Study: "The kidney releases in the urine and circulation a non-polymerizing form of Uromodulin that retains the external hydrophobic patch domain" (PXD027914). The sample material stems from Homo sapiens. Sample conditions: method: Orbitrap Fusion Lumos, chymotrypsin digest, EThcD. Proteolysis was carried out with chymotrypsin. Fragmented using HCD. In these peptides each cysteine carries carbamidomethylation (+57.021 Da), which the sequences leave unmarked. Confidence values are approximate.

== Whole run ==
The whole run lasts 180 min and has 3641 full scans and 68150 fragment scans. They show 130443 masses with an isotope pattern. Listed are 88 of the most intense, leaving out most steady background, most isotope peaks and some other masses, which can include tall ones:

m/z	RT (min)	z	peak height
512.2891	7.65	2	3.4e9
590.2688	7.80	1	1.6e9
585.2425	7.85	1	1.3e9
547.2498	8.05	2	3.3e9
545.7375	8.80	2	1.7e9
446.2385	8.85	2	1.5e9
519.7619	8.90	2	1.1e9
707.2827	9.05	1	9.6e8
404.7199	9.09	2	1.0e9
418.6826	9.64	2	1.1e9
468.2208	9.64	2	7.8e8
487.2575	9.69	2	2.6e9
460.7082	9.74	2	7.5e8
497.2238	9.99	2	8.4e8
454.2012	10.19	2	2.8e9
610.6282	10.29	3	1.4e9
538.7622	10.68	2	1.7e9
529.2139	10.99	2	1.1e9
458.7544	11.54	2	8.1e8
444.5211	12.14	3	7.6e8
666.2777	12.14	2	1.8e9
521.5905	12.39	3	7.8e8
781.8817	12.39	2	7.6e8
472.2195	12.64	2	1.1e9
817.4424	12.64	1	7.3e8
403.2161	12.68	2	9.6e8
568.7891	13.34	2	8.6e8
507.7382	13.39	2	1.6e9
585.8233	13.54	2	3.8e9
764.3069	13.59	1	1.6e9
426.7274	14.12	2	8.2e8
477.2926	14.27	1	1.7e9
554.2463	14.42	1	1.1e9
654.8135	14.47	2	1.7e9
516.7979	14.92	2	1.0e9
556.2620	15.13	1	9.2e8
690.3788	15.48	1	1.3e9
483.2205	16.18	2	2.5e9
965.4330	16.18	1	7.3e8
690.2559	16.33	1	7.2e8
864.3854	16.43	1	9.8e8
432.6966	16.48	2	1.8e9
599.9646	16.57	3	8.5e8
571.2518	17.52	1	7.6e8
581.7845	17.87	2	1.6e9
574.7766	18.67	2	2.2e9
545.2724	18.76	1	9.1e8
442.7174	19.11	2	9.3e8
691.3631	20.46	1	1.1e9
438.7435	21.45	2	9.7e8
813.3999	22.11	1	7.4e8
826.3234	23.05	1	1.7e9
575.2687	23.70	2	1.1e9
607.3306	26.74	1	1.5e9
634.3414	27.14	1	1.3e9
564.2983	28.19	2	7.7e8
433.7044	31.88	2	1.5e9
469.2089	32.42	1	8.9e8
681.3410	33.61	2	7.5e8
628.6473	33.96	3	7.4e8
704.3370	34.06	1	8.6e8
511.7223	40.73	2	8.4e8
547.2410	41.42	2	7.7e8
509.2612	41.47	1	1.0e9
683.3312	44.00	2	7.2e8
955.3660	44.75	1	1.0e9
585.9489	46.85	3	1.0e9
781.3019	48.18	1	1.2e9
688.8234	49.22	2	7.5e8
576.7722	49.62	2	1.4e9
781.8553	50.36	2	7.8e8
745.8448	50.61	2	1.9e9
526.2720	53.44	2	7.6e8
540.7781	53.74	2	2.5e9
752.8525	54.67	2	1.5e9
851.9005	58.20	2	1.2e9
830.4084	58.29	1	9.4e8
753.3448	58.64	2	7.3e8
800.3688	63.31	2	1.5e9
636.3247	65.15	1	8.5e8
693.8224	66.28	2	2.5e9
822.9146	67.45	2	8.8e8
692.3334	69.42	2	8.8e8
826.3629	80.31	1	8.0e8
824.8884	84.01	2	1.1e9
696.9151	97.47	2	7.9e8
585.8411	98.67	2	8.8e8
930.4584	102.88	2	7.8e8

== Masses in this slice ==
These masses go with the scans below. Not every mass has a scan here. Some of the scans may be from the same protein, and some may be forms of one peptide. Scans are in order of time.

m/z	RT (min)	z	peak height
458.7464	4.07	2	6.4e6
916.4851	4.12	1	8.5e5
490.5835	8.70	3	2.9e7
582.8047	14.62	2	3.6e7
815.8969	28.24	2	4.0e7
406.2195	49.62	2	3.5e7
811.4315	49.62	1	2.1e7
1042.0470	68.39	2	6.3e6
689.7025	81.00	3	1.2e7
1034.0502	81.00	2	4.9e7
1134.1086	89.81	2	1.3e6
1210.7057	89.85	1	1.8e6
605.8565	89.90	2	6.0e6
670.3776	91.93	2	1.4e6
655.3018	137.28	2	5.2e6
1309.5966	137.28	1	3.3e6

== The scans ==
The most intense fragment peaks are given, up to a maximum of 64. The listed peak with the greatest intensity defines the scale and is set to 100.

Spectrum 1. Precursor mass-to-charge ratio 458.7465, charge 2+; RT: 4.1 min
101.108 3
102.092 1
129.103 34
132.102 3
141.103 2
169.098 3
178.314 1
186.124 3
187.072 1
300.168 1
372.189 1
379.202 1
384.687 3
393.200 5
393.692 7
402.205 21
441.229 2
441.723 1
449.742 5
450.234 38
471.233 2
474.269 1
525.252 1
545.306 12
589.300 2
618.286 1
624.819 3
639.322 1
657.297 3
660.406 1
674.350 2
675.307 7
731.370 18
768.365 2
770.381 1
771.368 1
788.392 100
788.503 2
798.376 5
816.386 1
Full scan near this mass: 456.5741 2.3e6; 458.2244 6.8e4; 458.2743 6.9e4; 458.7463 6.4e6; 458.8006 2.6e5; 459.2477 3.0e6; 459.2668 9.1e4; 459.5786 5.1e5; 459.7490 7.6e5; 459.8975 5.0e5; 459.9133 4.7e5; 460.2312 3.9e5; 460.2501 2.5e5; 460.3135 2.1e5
Peak labels:
  132.102 y1
  474.269 y4
  545.306 y5
  674.350 y6
  731.370 y7
  788.392 y8
  186.124 b2
  372.189 b4
  300.168 b6++
  393.200 b8++
  770.381 y8-H2O
  771.368 y8-NH3
  169.098 b2-NH3
  639.322 b7-NH3
  768.365 b8-NH3
  384.687 b8-NH3++
  101.108 a1
  449.742 parent-H2O++
  450.234 parent-NH3++
  187.072 int. GE
Top candidate: KGGEARGEL [99%]
From: Lysosomal alpha-glucosidase (GAA, P10253)

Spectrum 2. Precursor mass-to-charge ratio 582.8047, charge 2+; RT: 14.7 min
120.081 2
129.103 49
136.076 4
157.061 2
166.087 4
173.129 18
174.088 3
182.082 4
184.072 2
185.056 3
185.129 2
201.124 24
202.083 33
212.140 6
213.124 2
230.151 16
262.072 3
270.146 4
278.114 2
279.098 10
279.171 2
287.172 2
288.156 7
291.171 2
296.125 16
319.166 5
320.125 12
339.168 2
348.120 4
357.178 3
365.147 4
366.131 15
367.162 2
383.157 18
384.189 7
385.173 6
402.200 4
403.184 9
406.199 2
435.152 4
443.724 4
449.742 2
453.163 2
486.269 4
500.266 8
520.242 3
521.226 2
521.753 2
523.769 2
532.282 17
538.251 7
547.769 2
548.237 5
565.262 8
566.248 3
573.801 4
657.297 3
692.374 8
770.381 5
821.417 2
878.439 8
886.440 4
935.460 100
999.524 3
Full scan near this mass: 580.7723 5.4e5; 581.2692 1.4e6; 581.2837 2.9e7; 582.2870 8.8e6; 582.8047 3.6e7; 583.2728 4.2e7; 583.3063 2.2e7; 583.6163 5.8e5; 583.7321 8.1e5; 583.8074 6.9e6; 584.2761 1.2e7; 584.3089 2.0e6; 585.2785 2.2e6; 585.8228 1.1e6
Peak labels:
  166.087 y1
  279.171 y2
  692.374 y6
  821.417 y7
  878.439 y8
  935.460 y9
  532.282 y10++
  230.151 b2
  287.172 b3
  886.440 b9
  443.724 b9++
  999.524 b10
  500.266 b10++
  523.769 y10-NH3++
  212.140 b2-H2O
  213.124 b2-NH3
  270.146 b3-NH3
  573.801 parent-H2O++
  120.081 F immonium
Top candidate: TKGGEARGELF [99%]
From: Lysosomal alpha-glucosidase (GAA, P10253)

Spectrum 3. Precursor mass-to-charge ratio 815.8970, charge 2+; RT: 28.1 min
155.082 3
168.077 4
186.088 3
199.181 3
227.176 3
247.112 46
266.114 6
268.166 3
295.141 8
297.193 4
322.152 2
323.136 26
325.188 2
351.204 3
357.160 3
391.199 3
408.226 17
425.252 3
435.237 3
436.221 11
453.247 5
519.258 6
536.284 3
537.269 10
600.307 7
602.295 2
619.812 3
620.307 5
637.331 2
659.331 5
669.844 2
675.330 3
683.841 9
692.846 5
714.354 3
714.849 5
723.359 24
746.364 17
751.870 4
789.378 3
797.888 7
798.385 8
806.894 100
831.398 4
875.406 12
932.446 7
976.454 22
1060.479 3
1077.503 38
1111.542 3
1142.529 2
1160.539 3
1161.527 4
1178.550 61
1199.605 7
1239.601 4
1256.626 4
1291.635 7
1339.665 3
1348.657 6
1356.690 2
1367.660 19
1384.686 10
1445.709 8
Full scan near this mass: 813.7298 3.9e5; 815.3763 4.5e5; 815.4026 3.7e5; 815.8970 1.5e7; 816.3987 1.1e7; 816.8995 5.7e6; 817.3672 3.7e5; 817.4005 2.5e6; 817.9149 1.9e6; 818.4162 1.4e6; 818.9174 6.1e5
Peak labels:
  247.112 y2
  659.331 y5
  746.364 y6
  875.406 y7
  976.454 y8
  1077.503 y9
  1178.550 y10
  1291.635 y11
  1348.657 y12
  1445.709 y13
  723.359 y13++
  751.870 y14++
  186.088 b2
  453.247 b5
  1256.626 b12
  1384.686 b13
  692.846 b13++
  357.160 y3-H2O
  1060.479 y9-NH3
  1160.539 y10-H2O
  1161.527 y10-NH3
  714.354 y13-H2O++
  714.849 y13-NH3++
  168.077 b2-H2O
  266.114 b3-NH3
  322.152 b4-H2O
  323.136 b4-NH3
  435.237 b5-H2O
  436.221 b5-NH3
  536.284 b6-H2O
  537.269 b6-NH3
  637.331 b7-H2O
  1111.542 b11-NH3
  1239.601 b12-NH3
  619.812 b12-H2O++
  620.307 b12-NH3++
  1367.660 b13-NH3
  683.841 b13-H2O++
  425.252 a5
  1356.690 a13
  806.894 parent-H2O++
  155.082 int. GP
  268.166 int. PGL
  325.188 int. GPGL
Top candidate: QGPGLTTTESRQQPM [99%]
From: Lysosomal alpha-glucosidase (GAA, P10253)

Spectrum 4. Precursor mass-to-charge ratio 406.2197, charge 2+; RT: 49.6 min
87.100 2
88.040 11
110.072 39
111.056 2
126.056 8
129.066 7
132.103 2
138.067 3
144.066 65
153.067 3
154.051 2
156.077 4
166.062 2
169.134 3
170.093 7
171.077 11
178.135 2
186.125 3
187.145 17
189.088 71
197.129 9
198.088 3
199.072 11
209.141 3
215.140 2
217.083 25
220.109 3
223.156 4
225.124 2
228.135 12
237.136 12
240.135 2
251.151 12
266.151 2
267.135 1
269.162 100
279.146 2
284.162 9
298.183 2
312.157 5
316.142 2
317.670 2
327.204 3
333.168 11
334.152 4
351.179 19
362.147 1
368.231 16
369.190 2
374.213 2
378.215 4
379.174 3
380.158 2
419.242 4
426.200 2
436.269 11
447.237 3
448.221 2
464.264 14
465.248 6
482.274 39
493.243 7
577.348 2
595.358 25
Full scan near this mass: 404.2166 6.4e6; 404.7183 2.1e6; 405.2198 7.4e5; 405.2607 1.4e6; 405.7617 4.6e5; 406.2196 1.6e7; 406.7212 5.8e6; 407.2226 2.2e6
Peak labels:
  132.103 y1
  269.162 y2
  368.231 y3
  482.274 y4
  595.358 y5
  298.183 y5++
  217.083 b2
  251.151 y2-H2O
  464.264 y4-H2O
  465.248 y4-NH3
  199.072 b2-H2O
  312.157 b3-H2O
  426.200 b4-H2O
  88.040 a1
  189.088 a2
  187.145 int. TI-CO
  197.129 int. TI-H2O
  209.141 int. VH-CO
  215.140 int. TI
  228.135 int. IN
  237.136 int. VH
  327.204 int. INV
  351.179 int. NVH
  110.072 H immonium
Top candidate: DTINVHL [99%]
From: Lysosomal alpha-glucosidase (GAA, P10253)

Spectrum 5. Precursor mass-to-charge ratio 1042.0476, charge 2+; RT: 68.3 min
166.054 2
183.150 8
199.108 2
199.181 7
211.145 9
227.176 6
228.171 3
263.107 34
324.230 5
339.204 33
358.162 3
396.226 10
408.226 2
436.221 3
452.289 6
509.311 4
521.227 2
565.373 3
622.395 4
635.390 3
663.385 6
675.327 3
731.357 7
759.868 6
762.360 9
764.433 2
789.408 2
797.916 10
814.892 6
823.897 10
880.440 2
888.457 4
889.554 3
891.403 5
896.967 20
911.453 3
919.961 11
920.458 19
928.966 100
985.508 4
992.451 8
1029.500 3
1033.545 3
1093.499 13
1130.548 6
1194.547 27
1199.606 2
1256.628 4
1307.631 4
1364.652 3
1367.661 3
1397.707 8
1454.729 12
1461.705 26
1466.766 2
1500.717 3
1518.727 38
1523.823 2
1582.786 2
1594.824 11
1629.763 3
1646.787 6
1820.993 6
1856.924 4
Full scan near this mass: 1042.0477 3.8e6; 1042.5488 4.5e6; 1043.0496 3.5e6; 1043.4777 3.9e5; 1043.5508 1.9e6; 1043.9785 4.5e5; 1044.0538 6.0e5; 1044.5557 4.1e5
Peak labels:
  166.054 y1
  263.107 y2
  675.327 y5
  762.360 y6
  891.403 y7
  992.451 y8
  1093.499 y9
  1194.547 y10
  1307.631 y11
  1364.652 y12
  1461.705 y13
  731.357 y13++
  1518.727 y14
  759.868 y14++
  1646.787 y15
  823.897 y15++
  880.440 y16++
  1856.924 y17
  928.966 y17++
  985.508 y18++
  227.176 b2
  324.230 b3
  565.373 b5
  622.395 b6
  889.554 b9
  1820.993 b17
  199.108 y2-CH4SO
  1029.500 y9-CH4SO
  1130.548 y10-CH4SO
  1397.707 y13-CH4SO
  1454.729 y14-CH4SO
  1500.717 y14-H2O
  1582.786 y15-CH4SO
  1629.763 y15-NH3
  814.892 y15-H2O++
  896.967 y17-CH4SO++
  919.961 y17-H2O++
  920.458 y17-NH3++
  199.181 a2
  1033.545 parent-NH3++
  183.150 int. IP-CO
  211.145 int. IP
  339.204 int. PLQ
  396.226 int. PLQG
  452.289 int. IPLQ
Top candidate: IIPLQGPGLTTTESRQQPM[Oxidation] [99%]
From: Lysosomal alpha-glucosidase (GAA, P10253)

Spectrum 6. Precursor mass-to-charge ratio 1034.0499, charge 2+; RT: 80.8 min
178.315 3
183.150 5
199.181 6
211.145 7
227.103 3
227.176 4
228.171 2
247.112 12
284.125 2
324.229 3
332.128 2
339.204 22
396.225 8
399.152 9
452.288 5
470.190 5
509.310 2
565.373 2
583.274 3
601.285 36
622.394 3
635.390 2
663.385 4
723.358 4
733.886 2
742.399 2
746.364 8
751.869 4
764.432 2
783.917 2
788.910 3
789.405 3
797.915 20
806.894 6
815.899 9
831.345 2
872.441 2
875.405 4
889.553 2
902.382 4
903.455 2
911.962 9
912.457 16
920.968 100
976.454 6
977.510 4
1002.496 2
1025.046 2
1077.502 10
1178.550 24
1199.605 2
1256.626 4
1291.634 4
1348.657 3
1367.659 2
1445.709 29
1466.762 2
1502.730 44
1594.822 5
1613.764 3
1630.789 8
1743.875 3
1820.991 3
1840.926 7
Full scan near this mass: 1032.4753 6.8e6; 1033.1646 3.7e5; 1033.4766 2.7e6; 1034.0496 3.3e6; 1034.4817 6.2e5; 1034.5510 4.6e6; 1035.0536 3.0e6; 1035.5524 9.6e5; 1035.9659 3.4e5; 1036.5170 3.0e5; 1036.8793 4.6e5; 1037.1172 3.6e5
Compared with scan 5, the neutral mass is about 16.00 Da lighter. Shared peaks include scan 5's b2, b3, b5, b6, b9 and b17. Moved by the same mass: scan 5's y2 to 247.112, y6 to 746.364, y7 to 875.405, y8 to 976.454, y9 to 1077.502.
Peak labels:
  247.112 y2
  746.364 y6
  875.405 y7
  976.454 y8
  1077.502 y9
  1178.550 y10
  1291.634 y11
  1348.657 y12
  1445.709 y13
  723.358 y13++
  1502.730 y14
  751.869 y14++
  1630.789 y15
  815.899 y15++
  1743.875 y16
  872.441 y16++
  1840.926 y17
  920.968 y17++
  977.510 y18++
  227.176 b2
  324.229 b3
  565.373 b5
  622.394 b6
  889.553 b9
  1820.991 b17
  1613.764 y15-NH3
  806.894 y15-H2O++
  911.962 y17-H2O++
  912.457 y17-NH3++
  199.181 a2
  1025.046 parent-H2O++
  183.150 int. IP-CO
  211.145 int. IP
  339.204 int. PLQ
  396.225 int. PLQG
  452.288 int. IPLQ
Top candidate: IIPLQGPGLTTTESRQQPM [99%]
From: Lysosomal alpha-glucosidase (GAA, P10253)

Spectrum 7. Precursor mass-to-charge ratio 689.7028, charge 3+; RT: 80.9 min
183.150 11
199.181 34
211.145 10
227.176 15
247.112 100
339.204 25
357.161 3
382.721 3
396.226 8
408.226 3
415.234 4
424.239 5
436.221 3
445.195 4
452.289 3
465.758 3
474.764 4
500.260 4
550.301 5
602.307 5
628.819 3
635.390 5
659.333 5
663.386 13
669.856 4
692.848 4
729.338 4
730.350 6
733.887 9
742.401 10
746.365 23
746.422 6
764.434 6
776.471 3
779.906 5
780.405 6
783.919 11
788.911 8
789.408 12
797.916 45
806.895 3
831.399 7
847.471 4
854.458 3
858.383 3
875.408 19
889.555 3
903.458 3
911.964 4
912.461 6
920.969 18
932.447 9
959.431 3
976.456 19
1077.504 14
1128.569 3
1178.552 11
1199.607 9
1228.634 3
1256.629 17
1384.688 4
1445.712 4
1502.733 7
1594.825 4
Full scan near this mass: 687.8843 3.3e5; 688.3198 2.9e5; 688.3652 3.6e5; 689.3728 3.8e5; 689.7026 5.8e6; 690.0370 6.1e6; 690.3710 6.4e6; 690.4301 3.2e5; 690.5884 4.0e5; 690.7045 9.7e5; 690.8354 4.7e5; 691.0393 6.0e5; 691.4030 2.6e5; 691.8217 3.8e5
The same neutral mass as scan 6, at another charge and at about the same time. Recurring here: that scan's y6, y7, y8, y9, y10, y13, y14 and y17++.
Peak labels:
  247.112 y2
  659.333 y5
  746.365 y6
  875.408 y7
  976.456 y8
  1077.504 y9
  1178.552 y10
  1445.712 y13
  1502.733 y14
  920.969 y17++
  227.176 b2
  776.471 b8
  889.555 b9
  357.161 y3-H2O
  729.338 y6-NH3
  858.383 y7-NH3
  959.431 y8-NH3
  806.895 y15-H2O++
  911.964 y17-H2O++
  912.461 y17-NH3++
  199.181 a2
  183.150 int. IP-CO
  211.145 int. IP
  339.204 int. PLQ
  396.226 int. PLQG
  452.289 int. IPLQ
  500.260 int. SRQQ
  550.301 int. PLQGPG
Top candidate: IIPLQGPGLTTTESRQQPM [99%]
From: Lysosomal alpha-glucosidase (GAA, P10253)

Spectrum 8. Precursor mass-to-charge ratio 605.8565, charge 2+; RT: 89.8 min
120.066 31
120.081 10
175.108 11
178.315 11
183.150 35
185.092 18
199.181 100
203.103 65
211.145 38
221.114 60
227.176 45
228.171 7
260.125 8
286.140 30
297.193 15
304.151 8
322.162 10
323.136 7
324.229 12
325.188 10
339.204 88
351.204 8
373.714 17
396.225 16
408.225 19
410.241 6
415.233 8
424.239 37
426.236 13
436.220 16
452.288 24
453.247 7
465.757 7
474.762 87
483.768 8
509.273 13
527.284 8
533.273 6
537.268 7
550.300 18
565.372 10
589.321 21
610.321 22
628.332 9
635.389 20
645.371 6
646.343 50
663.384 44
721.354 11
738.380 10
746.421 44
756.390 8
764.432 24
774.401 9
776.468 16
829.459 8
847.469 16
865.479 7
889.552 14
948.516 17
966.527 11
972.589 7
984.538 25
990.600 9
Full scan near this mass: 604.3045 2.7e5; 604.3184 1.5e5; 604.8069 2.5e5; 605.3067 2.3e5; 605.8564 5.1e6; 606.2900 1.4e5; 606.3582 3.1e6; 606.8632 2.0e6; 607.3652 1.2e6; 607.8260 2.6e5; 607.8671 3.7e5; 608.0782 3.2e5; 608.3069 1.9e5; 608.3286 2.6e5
Compared with scan 6, the neutral mass is about 856.39 Da lighter. Shared peaks include that scan's b2, b3, b5 and b9. Shifted by that mass: that scan's y8 to 120.066 (y1 here), y9 to 221.114 (y2 here), y10 to 322.162 (y3 here), y13 to 589.321 (y6 here), y14 to 646.343 (y7 here).
Peak labels:
  120.066 y1
  221.114 y2
  322.162 y3
  589.321 y6
  646.343 y7
  774.401 y8
  984.538 y10
  227.176 b2
  324.229 b3
  565.372 b5
  776.468 b8
  889.552 b9
  990.600 b10
  203.103 y2-H2O
  304.151 y3-H2O
  628.332 y7-H2O
  756.390 y8-H2O
  966.527 y10-H2O
  972.589 b10-H2O
  199.181 a2
  325.188 int. GPGL
  339.204 int. PLQ
  396.225 int. PLQG
  452.288 int. IPLQ
  550.300 int. PLQGPG
Top candidate: IIPLQGPGLTTT [99%]
From: Lysosomal alpha-glucosidase (GAA, P10253)

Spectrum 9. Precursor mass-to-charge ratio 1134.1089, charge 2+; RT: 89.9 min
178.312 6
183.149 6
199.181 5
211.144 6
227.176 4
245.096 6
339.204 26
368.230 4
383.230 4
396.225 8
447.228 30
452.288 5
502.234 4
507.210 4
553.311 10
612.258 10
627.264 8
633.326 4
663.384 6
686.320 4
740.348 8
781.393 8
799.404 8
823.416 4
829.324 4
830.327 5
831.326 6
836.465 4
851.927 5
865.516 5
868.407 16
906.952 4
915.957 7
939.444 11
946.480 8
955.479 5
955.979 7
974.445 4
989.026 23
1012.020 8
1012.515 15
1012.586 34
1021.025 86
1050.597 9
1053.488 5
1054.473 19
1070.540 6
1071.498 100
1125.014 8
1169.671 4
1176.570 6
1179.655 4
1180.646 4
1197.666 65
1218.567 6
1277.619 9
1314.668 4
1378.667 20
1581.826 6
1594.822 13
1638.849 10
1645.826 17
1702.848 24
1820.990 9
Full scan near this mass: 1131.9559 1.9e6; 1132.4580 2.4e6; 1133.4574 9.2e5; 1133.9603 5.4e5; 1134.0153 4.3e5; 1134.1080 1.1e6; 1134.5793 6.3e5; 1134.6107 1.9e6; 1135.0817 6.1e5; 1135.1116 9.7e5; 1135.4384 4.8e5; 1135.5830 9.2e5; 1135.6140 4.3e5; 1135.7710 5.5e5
Compared with scan 5, the neutral mass is about 184.12 Da heavier. Shared peaks include scan 5's b2 and b17. Moved by the same mass: that scan's y2 to 447.228 (y4 here), y6 to 946.480 (y8 here), y8 to 1176.570 (y10 here), y9 to 1277.619 (y11 here), y10 to 1378.667 (y12 here).
Peak labels:
  447.228 y4
  946.480 y8
  1176.570 y10
  1277.619 y11
  1378.667 y12
  1645.826 y15
  823.416 y15++
  1702.848 y16
  851.927 y16++
  915.957 y17++
  1021.025 y19++
  227.176 b2
  1820.990 b17
  383.230 y4-CH4SO
  686.320 y6-NH3
  1314.668 y12-CH4SO
  1581.826 y15-CH4SO
  1638.849 y16-CH4SO
  906.952 y17-H2O++
  989.026 y19-CH4SO++
  1012.020 y19-H2O++
  1012.515 y19-NH3++
  199.181 a2
  339.204 int. PLQ
  396.225 int. PLQG
  452.288 int. IPLQ
Top candidate: IIPLQGPGLTTTESRQQPM[Oxidation]AL [90%]
From: Lysosomal alpha-glucosidase (GAA, P10253)

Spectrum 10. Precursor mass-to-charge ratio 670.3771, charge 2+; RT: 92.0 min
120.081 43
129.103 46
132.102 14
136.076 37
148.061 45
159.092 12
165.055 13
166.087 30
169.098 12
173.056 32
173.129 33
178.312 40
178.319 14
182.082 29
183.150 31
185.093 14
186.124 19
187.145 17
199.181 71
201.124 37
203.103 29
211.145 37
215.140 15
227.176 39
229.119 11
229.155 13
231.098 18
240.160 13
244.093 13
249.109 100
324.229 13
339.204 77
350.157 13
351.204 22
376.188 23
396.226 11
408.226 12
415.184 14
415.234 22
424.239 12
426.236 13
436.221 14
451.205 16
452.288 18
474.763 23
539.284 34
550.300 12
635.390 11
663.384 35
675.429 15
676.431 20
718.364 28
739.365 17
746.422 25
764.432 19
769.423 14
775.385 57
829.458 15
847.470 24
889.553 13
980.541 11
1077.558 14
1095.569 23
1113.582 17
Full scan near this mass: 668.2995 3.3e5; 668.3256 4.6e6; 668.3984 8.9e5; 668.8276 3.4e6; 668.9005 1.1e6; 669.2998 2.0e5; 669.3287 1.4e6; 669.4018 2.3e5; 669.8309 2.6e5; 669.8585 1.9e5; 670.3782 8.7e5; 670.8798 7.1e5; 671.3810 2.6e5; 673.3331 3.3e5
Against scan 8, the neutral mass is about 129.04 Da heavier. Shared peaks include scan 8's b2, b3 and b9. Moved by the same mass: that scan's y1 to 249.109 (y2 here), y2 to 350.157 (y3 here), y3 to 451.205 (y4 here), y6 to 718.364 (y7 here), y7 to 775.385 (y8 here).
Peak labels:
  148.061 y1
  249.109 y2
  350.157 y3
  451.205 y4
  718.364 y7
  775.385 y8
  1113.582 y11
  227.176 b2
  324.229 b3
  889.553 b9
  231.098 y2-H2O
  1095.569 y11-H2O
  199.181 a2
  339.204 int. PLQ
  396.226 int. PLQG
  452.288 int. IPLQ
  550.300 int. PLQGPG
Top candidate: IIPLQGPGLTTTE [99%]
From: Lysosomal alpha-glucosidase (GAA, P10253)

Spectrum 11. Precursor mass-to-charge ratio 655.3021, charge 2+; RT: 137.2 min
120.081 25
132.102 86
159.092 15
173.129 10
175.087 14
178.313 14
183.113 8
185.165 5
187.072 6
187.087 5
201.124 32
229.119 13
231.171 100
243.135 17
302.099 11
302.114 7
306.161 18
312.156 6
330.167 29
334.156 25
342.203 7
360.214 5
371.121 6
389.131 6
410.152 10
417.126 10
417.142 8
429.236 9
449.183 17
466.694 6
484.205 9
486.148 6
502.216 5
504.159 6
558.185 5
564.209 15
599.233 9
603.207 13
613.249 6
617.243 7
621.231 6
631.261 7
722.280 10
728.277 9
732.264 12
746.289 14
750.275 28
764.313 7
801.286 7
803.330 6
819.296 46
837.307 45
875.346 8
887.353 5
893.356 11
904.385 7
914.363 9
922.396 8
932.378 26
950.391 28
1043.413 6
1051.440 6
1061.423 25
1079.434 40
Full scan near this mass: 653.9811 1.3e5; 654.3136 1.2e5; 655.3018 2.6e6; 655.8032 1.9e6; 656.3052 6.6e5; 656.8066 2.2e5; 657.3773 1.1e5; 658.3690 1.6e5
Peak labels:
  132.102 y1
  231.171 y2
  360.214 y3
  334.156 b2
  449.183 b3
  564.209 b4
  621.231 b5
  750.275 b6
  837.307 b7
  950.391 b8
  1079.434 b9
  342.203 y3-H2O
  732.264 b6-H2O
  819.296 b7-H2O
  932.378 b8-H2O
  1061.423 b9-H2O
  306.161 a2
  722.280 a6
  922.396 a8
  1051.440 a9
  173.129 int. SL-CO
  183.113 int. SL-H2O
  187.072 int. GE
  201.124 int. SL
  229.119 int. EV
  243.135 int. LE
  302.099 int. DGE
  302.114 int. WD
  312.156 int. ESL-H2O
  330.167 int. ESL
  389.131 int. DGES
  417.126 int. DDGE
  417.142 int. WDD
  429.236 int. SLEV
  120.081 F immonium
  159.092 W immonium
Top candidate: FWDDGESLEVL [99%]
From: Lysosomal alpha-glucosidase (GAA, P10253)

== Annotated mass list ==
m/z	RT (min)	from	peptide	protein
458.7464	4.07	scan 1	KGGEARGEL	GAA
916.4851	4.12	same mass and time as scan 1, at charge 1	KGGEARGEL	GAA
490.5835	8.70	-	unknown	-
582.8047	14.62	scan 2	TKGGEARGELF	GAA
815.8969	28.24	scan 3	QGPGLTTTESRQQPM	GAA
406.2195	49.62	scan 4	DTINVHL	GAA
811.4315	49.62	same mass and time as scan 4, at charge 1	DTINVHL	GAA
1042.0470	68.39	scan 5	IIPLQGPGLTTTESRQQPM[Oxidation]	GAA
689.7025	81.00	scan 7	IIPLQGPGLTTTESRQQPM	GAA
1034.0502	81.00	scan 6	IIPLQGPGLTTTESRQQPM	GAA
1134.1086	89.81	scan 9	IIPLQGPGLTTTESRQQPM[Oxidation]AL	GAA
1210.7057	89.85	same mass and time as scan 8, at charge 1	IIPLQGPGLTTT	GAA
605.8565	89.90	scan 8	IIPLQGPGLTTT	GAA
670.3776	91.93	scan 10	IIPLQGPGLTTTE	GAA
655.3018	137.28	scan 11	FWDDGESLEVL	GAA
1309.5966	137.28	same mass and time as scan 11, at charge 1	FWDDGESLEVL	GAA

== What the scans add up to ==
- Scans 1, 2, 3, 4, 5, 6, 7, 8, 9, 10 and 11: 9 peptides of Lysosomal alpha-glucosidase (GAA, P10253). These scans cover residues 812-818, 823-843 and 848-868 of its 952 residues.